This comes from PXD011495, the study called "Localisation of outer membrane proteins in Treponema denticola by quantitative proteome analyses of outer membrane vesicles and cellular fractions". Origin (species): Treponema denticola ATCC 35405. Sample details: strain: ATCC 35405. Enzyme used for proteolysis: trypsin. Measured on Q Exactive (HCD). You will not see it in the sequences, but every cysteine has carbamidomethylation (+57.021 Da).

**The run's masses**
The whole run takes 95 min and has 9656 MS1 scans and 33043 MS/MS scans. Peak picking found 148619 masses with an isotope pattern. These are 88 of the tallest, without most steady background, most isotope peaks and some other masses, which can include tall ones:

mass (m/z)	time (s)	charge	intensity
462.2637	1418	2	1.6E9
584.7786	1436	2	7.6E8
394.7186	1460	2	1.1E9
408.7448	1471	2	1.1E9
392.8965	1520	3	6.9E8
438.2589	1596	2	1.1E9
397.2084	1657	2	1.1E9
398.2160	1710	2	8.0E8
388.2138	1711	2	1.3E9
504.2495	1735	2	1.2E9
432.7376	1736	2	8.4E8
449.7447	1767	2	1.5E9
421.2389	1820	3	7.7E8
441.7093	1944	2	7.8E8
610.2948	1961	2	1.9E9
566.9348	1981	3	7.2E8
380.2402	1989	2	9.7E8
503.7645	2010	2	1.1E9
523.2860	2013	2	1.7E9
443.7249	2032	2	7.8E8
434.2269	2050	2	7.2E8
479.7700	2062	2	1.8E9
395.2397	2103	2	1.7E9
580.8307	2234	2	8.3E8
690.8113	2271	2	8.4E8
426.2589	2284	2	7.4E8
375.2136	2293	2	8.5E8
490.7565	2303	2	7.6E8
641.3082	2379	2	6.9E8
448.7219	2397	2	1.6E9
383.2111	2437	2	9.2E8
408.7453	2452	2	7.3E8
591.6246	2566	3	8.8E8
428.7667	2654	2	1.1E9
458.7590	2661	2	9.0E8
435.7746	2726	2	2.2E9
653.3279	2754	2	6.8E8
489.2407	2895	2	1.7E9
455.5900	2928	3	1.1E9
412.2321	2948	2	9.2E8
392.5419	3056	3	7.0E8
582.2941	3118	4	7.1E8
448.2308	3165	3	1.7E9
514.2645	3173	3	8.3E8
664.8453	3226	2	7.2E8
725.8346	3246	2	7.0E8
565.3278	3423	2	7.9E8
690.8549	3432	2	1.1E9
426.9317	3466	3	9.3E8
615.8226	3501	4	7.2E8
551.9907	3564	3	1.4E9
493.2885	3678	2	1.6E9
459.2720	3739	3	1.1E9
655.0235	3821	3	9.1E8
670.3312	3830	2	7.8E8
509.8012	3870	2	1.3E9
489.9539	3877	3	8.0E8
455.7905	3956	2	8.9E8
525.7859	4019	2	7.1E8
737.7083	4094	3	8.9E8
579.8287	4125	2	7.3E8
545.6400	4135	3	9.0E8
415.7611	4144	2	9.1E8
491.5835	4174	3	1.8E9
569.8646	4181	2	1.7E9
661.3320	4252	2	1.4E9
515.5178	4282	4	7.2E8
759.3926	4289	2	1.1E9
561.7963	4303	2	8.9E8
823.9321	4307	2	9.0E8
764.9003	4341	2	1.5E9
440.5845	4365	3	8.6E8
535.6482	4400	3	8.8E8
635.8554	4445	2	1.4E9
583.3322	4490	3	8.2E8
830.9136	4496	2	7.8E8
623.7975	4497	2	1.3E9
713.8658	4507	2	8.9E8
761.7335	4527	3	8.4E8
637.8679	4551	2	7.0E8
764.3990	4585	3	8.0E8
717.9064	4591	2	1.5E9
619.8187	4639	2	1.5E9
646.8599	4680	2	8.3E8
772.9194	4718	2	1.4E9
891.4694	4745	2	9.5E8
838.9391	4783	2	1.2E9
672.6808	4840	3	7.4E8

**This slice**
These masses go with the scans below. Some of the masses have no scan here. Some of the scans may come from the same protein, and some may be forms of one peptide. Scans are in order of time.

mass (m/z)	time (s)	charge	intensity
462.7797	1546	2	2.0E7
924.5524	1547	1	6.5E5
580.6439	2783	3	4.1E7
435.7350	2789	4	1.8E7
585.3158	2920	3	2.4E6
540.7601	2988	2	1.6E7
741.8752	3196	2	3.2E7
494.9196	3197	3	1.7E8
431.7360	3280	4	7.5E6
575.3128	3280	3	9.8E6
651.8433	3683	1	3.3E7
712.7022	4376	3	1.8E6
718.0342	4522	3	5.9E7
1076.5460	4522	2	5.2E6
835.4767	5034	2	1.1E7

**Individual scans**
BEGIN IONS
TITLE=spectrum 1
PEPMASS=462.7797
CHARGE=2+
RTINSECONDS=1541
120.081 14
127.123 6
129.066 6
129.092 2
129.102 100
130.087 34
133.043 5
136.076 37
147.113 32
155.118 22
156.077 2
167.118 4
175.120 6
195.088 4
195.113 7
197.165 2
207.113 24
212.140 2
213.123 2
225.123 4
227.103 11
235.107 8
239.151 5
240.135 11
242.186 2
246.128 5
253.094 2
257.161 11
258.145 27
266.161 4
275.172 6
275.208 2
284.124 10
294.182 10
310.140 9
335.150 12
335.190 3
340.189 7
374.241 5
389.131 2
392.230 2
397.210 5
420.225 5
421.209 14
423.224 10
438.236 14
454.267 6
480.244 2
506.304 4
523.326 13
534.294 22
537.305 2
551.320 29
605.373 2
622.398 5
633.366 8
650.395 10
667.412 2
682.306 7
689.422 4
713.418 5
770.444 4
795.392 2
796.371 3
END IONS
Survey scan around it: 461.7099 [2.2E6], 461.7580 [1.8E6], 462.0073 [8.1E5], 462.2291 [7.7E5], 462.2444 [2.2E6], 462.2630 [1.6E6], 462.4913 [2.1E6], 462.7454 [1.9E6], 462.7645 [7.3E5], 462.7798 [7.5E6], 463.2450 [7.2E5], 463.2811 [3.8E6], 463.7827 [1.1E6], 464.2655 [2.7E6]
Peak assignments: 129.102 (y1-H2O), 130.087 (y1-NH3), 147.113 (y1), 551.320 (b5), 258.145 (y2-NH3), 534.294 (b5-NH3), 155.118 (b1), 421.209 (b4-NH3), 438.236 (b4), 523.326 (a5), 257.161 (y2-H2O), 650.395 (b6), 284.124 (int. GPE), 633.366 (b6-NH3), 340.189 (int. PEI), 195.113 (b2-NH3), 127.123 (a1), 454.267 (p-NH3++), 275.172 (y2), 622.398 (a6), 374.241 (y3), 713.418 (y6), 420.225 (b4-H2O), 397.210 (int. GPEI), 770.444 (y7), 212.140 (b2)
Proposed peptide: [Delta:H(2)C(2)]-KGPEIVQK
P(correct): 0.90
Source protein: Pyruvate ferredoxin/flavodoxin oxidoreductase family protein (TDE_0665, Q73PY0)

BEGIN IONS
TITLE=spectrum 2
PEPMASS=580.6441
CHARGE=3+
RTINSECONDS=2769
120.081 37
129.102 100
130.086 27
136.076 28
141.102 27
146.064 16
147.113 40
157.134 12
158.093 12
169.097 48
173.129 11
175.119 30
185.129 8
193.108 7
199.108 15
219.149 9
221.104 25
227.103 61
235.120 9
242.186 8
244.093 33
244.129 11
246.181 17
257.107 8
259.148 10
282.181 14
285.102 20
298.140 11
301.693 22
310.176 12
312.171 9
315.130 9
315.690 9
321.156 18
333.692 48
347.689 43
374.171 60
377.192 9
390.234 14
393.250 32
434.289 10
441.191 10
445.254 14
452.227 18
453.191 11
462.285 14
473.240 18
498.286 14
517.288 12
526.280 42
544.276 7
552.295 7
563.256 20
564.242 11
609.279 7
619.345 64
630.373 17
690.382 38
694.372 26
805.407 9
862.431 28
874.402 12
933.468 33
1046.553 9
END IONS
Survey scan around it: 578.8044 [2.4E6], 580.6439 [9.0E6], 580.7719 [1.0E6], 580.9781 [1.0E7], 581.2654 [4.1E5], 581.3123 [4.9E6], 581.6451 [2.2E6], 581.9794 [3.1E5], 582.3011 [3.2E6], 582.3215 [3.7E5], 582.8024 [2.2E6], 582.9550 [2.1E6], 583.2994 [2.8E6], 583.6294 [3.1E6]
Peak assignments: 129.102 (y1-H2O), 619.345 (y5), 374.171 (int. PEF), 347.689 (b6++), 526.280 (b4), 147.113 (y1), 690.382 (y6), 120.081 (Imm-F), 244.093 (int. AGD), 933.468 (y9), 393.250 (y3), 862.431 (y8), 130.086 (y1-NH3), 694.372 (b6), 473.240 (int. PEFV), 630.373 (b6-CH4SO), 246.181 (y2), 498.286 (a4), 462.285 (b4-CH4SO), 282.181 (int. PAI), 310.176 (y5++), 298.140 (int. APE), 453.191 (int. M[Oxidation]HPA), 805.407 (y7), 1046.553 (y10), 312.171 (b5++), 315.130 (int. AGDA), 242.186 (b2)
Proposed peptide: LKM[Oxidation]HPAIAGDAPEFVK
P(correct): 0.99
Source protein: Pyruvate ferredoxin/flavodoxin oxidoreductase family protein (TDE_0665, Q73PY0)

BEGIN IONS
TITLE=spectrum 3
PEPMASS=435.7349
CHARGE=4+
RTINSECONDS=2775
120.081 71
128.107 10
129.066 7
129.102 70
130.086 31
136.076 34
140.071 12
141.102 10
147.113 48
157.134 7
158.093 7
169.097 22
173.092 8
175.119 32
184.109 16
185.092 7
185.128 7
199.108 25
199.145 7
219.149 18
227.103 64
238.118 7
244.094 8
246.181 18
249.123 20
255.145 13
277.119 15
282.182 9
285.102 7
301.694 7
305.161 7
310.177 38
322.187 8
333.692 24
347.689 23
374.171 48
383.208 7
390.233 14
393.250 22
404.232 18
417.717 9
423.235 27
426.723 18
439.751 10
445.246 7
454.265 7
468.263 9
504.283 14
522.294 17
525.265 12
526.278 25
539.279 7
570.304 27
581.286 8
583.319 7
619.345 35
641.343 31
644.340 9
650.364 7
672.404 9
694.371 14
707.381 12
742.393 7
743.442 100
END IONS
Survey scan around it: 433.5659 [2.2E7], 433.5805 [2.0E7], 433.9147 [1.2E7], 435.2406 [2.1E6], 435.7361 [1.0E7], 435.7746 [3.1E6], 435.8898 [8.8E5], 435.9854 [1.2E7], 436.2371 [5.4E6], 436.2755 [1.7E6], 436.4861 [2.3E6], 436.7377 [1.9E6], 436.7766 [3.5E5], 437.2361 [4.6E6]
Same neutral mass as scan 2, at another charge and at about the same time. The peaks in common include that scan's b4, b6, b6++, y1, y2, y3, y5 and y5++.
Peak assignments: 120.081 (Imm-F), 129.102 (y1-H2O), 147.113 (y1), 374.171 (int. PEF), 310.177 (y5++), 619.345 (y5), 130.086 (y1-NH3), 526.278 (b4), 347.689 (b6++), 393.250 (y3), 246.181 (y2), 404.232 (b7++), 522.294 (y4), 694.371 (b6), 504.283 (y4-H2O), 525.265 (int. PAIAGD), 439.751 (b8++), 282.182 (int. PAI), 468.263 (b9++), 244.094 (int. AGD)
Proposed peptide: LKM[Oxidation]HPAIAGDAPEFVK
P(correct): 0.99
Source protein: Pyruvate ferredoxin/flavodoxin oxidoreductase family protein (TDE_0665, Q73PY0)

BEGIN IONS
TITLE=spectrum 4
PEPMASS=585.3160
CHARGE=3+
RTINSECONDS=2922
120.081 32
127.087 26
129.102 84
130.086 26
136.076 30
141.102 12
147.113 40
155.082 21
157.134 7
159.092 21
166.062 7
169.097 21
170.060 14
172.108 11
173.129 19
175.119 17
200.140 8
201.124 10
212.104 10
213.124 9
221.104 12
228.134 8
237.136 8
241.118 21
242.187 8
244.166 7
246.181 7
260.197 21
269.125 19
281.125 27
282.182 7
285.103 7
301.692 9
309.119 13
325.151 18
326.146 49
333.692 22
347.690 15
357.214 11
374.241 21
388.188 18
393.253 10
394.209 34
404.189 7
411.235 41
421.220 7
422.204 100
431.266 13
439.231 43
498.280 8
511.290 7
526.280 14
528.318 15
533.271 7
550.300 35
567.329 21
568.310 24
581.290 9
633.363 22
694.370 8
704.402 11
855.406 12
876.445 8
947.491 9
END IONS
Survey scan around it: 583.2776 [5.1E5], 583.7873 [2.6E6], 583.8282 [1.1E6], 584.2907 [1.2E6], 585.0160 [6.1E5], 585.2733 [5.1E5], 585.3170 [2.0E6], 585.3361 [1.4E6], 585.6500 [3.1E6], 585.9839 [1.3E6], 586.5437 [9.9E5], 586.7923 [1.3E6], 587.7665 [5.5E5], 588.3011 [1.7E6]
Compared with scan 3, this peptide measures about 14.02 Da heavier. The peaks in common include that scan's b4, b6, b6++, y1, y2 and y3. Shifted by that mass: scan 3's y5 to 633.363.
Peak assignments: 129.102 (y1-H2O), 147.113 (y1), 120.081 (Imm-F), 130.086 (y1-NH3), 633.363 (y5), 347.690 (b6++), 526.280 (b4), 704.402 (y6), 393.253 (y3), 947.491 (y9), 876.445 (y8), 242.187 (b2), 694.370 (b6), 246.181 (y2)
Proposed peptide: LKM[Oxidation]HPAIAGDAPE[Methyl]FVK
P(correct): 0.85
Source protein: Pyruvate ferredoxin/flavodoxin oxidoreductase family protein (TDE_0665, Q73PY0)

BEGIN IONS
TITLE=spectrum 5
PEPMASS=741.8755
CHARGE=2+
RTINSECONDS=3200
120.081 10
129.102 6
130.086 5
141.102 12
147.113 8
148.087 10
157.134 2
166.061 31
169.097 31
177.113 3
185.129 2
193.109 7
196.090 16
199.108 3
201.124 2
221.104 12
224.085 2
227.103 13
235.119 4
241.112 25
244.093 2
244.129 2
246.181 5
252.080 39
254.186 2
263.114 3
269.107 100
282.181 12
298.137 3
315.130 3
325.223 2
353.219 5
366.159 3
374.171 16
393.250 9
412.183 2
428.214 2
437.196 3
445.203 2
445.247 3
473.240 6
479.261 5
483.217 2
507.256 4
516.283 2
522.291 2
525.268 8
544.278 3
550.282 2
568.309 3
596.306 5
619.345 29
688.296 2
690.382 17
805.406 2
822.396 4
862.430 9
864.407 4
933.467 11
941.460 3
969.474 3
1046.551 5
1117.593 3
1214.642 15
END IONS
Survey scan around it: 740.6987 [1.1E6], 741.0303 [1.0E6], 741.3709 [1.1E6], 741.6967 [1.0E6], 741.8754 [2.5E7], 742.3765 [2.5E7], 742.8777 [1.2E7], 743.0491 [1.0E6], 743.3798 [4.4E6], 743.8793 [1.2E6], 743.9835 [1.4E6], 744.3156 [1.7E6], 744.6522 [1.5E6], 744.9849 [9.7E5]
Relative to scan 2, this peptide measures about 257.17 Da lighter. Recurring here: that scan's y2, y3, y5, y6, y7, y8, y9 and y10. Shifted by that mass: that scan's b4 to 269.107 (b2 here), b6 to 437.196 (b4 here).
Peak assignments: 269.107 (b2), 169.097 (int. PA), 619.345 (y5), 241.112 (a2), 690.382 (y6), 374.171 (int. PEF), 1214.642 (y12), 227.103 (int. PE), 141.102 (int. PA-CO), 282.181 (int. PAI), 933.467 (y9), 120.081 (Imm-F), 393.250 (y3), 862.430 (y8), 525.268 (int. PAIAGD), 147.113 (y1), 473.240 (int. PEFV), 129.102 (y1-H2O), 130.086 (y1-NH3), 246.181 (y2), 353.219 (int. PAIA), 1046.551 (y10), 235.119 (int. HP), 864.407 (b9), 1117.593 (y11), 315.130 (int. AGDA), 366.159 (b3), 437.196 (b4), 298.137 (int. APE), 199.108 (int. PE-CO), 550.282 (b5), 805.406 (y7), 522.291 (y4), 244.093 (int. AGD), 157.134 (int. AI-CO), 185.129 (int. AI)
Proposed peptide: MHPAIAGDAPEFVK
P(correct): 0.99
Source protein: Pyruvate ferredoxin/flavodoxin oxidoreductase family protein (TDE_0665, Q73PY0)

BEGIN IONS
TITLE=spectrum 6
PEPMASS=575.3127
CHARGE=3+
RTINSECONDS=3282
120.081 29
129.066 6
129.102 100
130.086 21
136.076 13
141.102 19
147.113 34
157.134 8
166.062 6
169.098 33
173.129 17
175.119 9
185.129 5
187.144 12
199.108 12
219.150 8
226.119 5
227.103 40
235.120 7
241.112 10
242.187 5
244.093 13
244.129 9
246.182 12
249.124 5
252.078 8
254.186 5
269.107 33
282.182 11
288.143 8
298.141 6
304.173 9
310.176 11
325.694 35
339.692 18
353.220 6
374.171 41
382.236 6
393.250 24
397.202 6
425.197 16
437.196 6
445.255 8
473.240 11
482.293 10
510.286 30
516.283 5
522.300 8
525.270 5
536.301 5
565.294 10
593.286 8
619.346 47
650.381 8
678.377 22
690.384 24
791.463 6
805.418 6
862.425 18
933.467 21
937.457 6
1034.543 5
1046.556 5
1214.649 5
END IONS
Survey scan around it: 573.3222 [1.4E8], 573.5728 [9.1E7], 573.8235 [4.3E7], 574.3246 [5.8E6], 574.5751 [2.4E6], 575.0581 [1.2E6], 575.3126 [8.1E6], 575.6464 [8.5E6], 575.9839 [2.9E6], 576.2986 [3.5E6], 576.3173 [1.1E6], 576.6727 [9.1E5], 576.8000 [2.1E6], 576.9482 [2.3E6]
Compared with scan 2, this peptide measures about 15.99 Da lighter. The peaks in common include that scan's y3, y5, y5++, y6, y7, y8, y9 and y10. Shifted by that mass, divided by the ion's charge: scan 2's b4 to 510.286, b5++ to 304.173, b6 to 678.377, b6++ to 339.692.
Peak assignments: 129.102 (y1-H2O), 619.346 (y5), 374.171 (int. PEF), 147.113 (y1), 510.286 (b4), 120.081 (Imm-F), 393.250 (y3), 690.384 (y6), 678.377 (b6), 130.086 (y1-NH3), 933.467 (y9), 339.692 (b6++), 862.425 (y8), 244.093 (int. AGD), 246.182 (y2), 282.182 (int. PAI), 473.240 (int. PEFV), 310.176 (y5++), 482.293 (a4), 304.173 (b5++), 522.300 (y4), 650.381 (a6), 437.196 (int. MHPA), 397.202 (int. KMH), 791.463 (b7), 353.220 (int. PAIA), 805.418 (y7), 298.141 (int. APE), 525.270 (int. PAIAGD), 1214.649 (y12), 1046.556 (y10), 242.187 (b2), 1034.543 (b10)
Proposed peptide: LKMHPAIAGDAPEFVK
P(correct): 0.99
Source protein: Pyruvate ferredoxin/flavodoxin oxidoreductase family protein (TDE_0665, Q73PY0)

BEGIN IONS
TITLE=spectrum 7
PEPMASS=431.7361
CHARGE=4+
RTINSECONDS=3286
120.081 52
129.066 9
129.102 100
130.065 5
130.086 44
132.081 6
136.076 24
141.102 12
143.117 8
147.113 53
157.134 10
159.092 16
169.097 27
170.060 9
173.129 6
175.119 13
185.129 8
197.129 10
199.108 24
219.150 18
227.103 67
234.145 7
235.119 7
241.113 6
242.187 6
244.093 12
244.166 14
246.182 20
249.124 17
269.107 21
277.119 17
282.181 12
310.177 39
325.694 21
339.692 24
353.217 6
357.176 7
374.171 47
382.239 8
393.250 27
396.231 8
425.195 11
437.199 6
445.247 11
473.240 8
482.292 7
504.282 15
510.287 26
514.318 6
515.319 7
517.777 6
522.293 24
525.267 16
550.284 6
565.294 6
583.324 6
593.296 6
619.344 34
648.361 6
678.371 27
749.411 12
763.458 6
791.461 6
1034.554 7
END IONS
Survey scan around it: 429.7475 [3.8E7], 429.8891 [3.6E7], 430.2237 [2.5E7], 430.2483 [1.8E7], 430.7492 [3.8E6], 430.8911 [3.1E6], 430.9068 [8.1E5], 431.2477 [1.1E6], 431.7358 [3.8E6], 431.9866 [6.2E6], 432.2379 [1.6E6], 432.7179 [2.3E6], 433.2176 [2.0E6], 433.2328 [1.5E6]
Same neutral mass as scan 6, in a different charge state and at about the same time. Recurring here: that scan's b7, b10, y1, y2, y3, y4, y5 and y5++.
Peak assignments: 129.102 (y1-H2O), 147.113 (y1), 120.081 (Imm-F), 374.171 (int. PEF), 130.086 (y1-NH3), 310.177 (y5++), 619.344 (y5), 678.371 (b6), 393.250 (y3), 510.287 (b4), 339.692 (b6++), 522.293 (y4), 246.182 (y2), 525.267 (int. PAIAGD), 504.282 (y4-H2O), 244.093 (int. AGD), 282.181 (int. PAI), 197.129 (y3++), 473.240 (int. PEFV), 396.231 (b7++), 1034.554 (b10), 357.176 (int. IAGD), 482.292 (a4), 791.461 (b7), 437.199 (int. MHPA), 242.187 (b2), 353.217 (int. PAIA), 517.777 (b10++)
Proposed peptide: LKMHPAIAGDAPEFVK
P(correct): 0.99
Source protein: Pyruvate ferredoxin/flavodoxin oxidoreductase family protein (TDE_0665, Q73PY0)

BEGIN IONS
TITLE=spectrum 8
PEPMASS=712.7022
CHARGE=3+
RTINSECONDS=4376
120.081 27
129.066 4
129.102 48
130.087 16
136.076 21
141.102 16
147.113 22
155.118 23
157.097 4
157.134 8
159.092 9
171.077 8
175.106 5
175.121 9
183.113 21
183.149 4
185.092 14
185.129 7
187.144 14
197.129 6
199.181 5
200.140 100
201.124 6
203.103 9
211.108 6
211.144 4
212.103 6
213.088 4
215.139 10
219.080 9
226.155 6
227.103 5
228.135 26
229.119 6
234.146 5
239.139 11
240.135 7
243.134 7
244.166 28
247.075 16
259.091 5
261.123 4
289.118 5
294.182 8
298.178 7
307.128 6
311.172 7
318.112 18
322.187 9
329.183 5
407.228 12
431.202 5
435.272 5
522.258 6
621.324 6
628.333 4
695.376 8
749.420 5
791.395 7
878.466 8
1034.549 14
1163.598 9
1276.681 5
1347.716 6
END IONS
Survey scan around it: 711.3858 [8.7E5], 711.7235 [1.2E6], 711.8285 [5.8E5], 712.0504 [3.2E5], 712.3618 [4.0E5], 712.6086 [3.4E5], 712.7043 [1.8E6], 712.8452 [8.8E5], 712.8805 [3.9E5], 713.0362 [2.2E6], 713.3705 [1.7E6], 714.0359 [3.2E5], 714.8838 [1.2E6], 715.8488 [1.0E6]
Peak assignments: 200.140 (a2), 129.102 (y1-H2O), 244.166 (y2), 228.135 (b2), 147.113 (y1), 136.076 (Imm-Y), 318.112 (int. DMA), 247.075 (int. DM), 130.087 (y1-NH3), 187.144 (int. IT-CO), 1034.549 (y9), 185.092 (int. TT-H2O), 407.228 (y3), 215.139 (int. IT), 203.103 (int. TT), 219.080 (int. DM-CO), 1163.598 (y10), 157.134 (int. AL-CO), 878.466 (y7), 185.129 (int. AL), 311.172 (b3-H2O), 243.134 (int. LE), 1347.716 (y12), 226.155 (y2-H2O), 522.258 (y4), 229.119 (int. ID), 197.129 (int. IT-H2O), 201.124 (int. ID-CO), 211.108 (b2-NH3), 621.324 (y5), 749.420 (y6), 329.183 (b3), 1276.681 (y11), 157.097 (int. GV), 261.123 (int. YP)
Proposed peptide: NITTIDMALEGVEKVDYPK
P(correct): 0.99
Source protein: Pyruvate ferredoxin/flavodoxin oxidoreductase family protein (TDE_0665, Q73PY0)

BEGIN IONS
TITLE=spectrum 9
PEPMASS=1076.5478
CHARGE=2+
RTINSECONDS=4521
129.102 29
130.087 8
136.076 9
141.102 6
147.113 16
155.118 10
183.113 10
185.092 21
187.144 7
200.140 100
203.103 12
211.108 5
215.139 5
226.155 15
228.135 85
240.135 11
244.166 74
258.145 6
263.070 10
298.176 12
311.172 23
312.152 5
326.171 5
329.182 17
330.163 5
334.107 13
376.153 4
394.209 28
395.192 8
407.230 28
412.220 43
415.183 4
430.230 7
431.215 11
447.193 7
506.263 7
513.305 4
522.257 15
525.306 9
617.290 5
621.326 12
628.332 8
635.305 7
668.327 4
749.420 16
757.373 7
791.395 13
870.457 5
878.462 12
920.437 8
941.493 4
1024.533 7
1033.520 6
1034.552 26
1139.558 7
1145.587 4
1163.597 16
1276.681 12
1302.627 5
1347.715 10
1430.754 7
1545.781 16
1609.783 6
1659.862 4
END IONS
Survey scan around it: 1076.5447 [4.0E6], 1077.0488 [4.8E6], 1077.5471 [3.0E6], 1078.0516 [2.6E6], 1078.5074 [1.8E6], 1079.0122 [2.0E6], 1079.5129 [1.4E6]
Compared with scan 8, this peptide measures about 16.00 Da heavier. Recurring here: that scan's y4, y5, y6, y7, y9, y10, y11 and y12.
Peak assignments: 200.140 (a2), 228.135 (b2), 244.166 (y2), 412.220 (b4-H2O), 129.102 (y1-H2O), 407.230 (y3), 1034.552 (y9), 311.172 (b3-H2O), 185.092 (int. TT-H2O), 329.182 (b3), 1545.781 (y14-CH4SO), 1163.597 (y10), 147.113 (y1), 749.420 (y6), 226.155 (y2-H2O), 522.257 (y4), 334.107 (int. DM[Oxidation]A), 1276.681 (y11), 621.326 (y5), 878.462 (y7), 203.103 (int. TT), 431.215 (int. TTID), 240.135 (int. EK-H2O), 1347.715 (y12), 263.070 (int. DM[Oxidation]), 136.076 (Imm-Y), 525.306 (b5-H2O), 130.087 (y1-NH3), 506.263 (int. KVDY), 187.144 (int. IT-CO), 1430.754 (y13-CH4SO), 430.230 (b4), 447.193 (int. IDM[Oxidation]A), 1609.783 (y14), 258.145 (int. EK), 215.139 (int. IT), 211.108 (b2-NH3), 312.152 (b3-NH3), 1145.587 (y10-H2O), 415.183 (int. EGVE), 376.153 (int. IDM[Oxidation])
Proposed peptide: NITTIDM[Oxidation]ALEGVEKVDYPK
P(correct): 0.99
Source protein: Pyruvate ferredoxin/flavodoxin oxidoreductase family protein (TDE_0665, Q73PY0)

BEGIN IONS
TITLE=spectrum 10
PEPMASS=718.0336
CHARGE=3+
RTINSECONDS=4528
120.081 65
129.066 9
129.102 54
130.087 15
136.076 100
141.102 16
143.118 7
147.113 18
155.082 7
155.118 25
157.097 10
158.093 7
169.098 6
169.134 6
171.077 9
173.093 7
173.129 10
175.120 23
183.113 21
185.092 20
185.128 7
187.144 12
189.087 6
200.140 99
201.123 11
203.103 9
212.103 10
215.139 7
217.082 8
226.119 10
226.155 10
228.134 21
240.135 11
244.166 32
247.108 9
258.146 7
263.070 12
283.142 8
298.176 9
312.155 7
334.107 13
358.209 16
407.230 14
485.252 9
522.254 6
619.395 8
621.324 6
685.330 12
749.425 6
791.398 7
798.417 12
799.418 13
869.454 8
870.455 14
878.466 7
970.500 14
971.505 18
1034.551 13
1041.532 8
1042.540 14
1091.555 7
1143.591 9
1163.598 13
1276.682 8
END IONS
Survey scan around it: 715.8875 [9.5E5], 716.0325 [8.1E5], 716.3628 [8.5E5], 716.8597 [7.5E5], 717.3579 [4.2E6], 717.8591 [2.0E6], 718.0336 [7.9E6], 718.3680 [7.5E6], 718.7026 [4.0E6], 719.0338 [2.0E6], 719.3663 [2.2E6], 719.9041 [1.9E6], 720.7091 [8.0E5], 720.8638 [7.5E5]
The same neutral mass as scan 9, at another charge and at about the same time. The peaks in common include scan 9's y3, y4, y5, y6, y7, y9, y10 and y11.
Peak assignments: 136.076 (Imm-Y), 200.140 (a2), 129.102 (y1-H2O), 244.166 (y2), 228.134 (b2), 147.113 (y1), 130.087 (y1-NH3), 407.230 (y3), 1034.551 (y9), 334.107 (int. DM[Oxidation]A), 1163.598 (y10), 226.155 (y2-H2O), 1276.682 (y11), 878.466 (y7), 312.155 (b3-NH3), 749.425 (y6), 621.324 (y5), 522.254 (y4)
Proposed peptide: NITTIDM[Oxidation]ALEGVEKVDYPK
P(correct): 0.99
Source protein: Pyruvate ferredoxin/flavodoxin oxidoreductase family protein (TDE_0665, Q73PY0)

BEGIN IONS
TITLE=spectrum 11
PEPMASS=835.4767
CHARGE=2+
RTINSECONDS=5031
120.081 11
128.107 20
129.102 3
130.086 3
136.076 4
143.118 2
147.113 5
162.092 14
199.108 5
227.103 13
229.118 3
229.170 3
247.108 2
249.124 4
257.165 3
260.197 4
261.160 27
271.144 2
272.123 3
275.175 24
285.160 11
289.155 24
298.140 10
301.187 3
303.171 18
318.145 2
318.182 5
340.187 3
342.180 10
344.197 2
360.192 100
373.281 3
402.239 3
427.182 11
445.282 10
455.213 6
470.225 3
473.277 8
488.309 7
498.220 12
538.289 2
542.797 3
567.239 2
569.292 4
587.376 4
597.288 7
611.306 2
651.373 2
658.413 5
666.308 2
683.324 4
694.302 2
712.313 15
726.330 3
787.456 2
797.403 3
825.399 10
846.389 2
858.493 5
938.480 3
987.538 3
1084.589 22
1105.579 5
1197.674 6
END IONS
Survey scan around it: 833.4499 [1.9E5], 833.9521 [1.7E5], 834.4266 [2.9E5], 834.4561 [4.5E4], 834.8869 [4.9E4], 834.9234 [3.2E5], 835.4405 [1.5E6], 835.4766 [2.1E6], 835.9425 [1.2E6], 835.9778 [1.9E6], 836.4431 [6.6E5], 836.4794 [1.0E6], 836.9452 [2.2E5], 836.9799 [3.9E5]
Peak assignments: 360.192 (b3), 275.175 (a2), 1084.589 (y10), 128.107 (a1), 303.171 (b2), 227.103 (int. PE), 498.220 (int. PEAEA), 285.160 (b2-H2O), 427.182 (int. PEAE), 120.081 (Imm-F), 298.140 (int. PEA), 445.282 (a4), 342.180 (b3-H2O), 473.277 (b4), 488.309 (y4), 597.288 (int. PEAEAV), 1197.674 (y11), 147.113 (y1), 858.493 (y8), 318.182 (int. FGI), 658.413 (y6), 199.108 (int. PE-CO), 260.197 (y2), 587.376 (y5), 340.187 (int. LPE), 373.281 (y3), 129.102 (y1-H2O), 542.797 (y10++), 229.118 (int. DL), 987.538 (y9), 130.086 (y1-NH3), 272.123 (int. AEA), 787.456 (y7)
Proposed peptide: [Acetyl]-IFGILPEAEAVDLIK
P(correct): 0.85
Source protein: Pyruvate ferredoxin/flavodoxin oxidoreductase family protein (TDE_0665, Q73PY0)

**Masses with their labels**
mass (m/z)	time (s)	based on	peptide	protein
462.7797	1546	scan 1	[Delta:H(2)C(2)]-KGPEIVQK	Pyruvate ferredoxin/flavodoxin oxidoreductase family protein (Q73PY0)
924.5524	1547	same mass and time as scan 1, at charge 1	[Delta:H(2)C(2)]-KGPEIVQK	Pyruvate ferredoxin/flavodoxin oxidoreductase family protein (Q73PY0)
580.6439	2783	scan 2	LKM[Oxidation]HPAIAGDAPEFVK	Pyruvate ferredoxin/flavodoxin oxidoreductase family protein (Q73PY0)
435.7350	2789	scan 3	LKM[Oxidation]HPAIAGDAPEFVK	Pyruvate ferredoxin/flavodoxin oxidoreductase family protein (Q73PY0)
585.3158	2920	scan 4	LKM[Oxidation]HPAIAGDAPE[Methyl]FVK	Pyruvate ferredoxin/flavodoxin oxidoreductase family protein (Q73PY0)
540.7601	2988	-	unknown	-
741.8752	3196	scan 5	MHPAIAGDAPEFVK	Pyruvate ferredoxin/flavodoxin oxidoreductase family protein (Q73PY0)
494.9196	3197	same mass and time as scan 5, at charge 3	MHPAIAGDAPEFVK	Pyruvate ferredoxin/flavodoxin oxidoreductase family protein (Q73PY0)
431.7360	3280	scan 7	LKMHPAIAGDAPEFVK	Pyruvate ferredoxin/flavodoxin oxidoreductase family protein (Q73PY0)
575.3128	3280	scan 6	LKMHPAIAGDAPEFVK	Pyruvate ferredoxin/flavodoxin oxidoreductase family protein (Q73PY0)
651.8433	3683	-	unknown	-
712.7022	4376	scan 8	NITTIDMALEGVEKVDYPK	Pyruvate ferredoxin/flavodoxin oxidoreductase family protein (Q73PY0)
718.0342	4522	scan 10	NITTIDM[Oxidation]ALEGVEKVDYPK	Pyruvate ferredoxin/flavodoxin oxidoreductase family protein (Q73PY0)
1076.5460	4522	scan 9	NITTIDM[Oxidation]ALEGVEKVDYPK	Pyruvate ferredoxin/flavodoxin oxidoreductase family protein (Q73PY0)
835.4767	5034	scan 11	[Acetyl]-IFGILPEAEAVDLIK	Pyruvate ferredoxin/flavodoxin oxidoreductase family protein (Q73PY0)

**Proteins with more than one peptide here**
- Scans 1, 2, 3, 4, 5, 6, 7, 8, 9, 10 and 11: 5 peptides of Pyruvate ferredoxin/flavodoxin oxidoreductase family protein (TDE_0665, Q73PY0). These scans cover residues 577-591, 601-627 and 633-648 of its 1186 residues.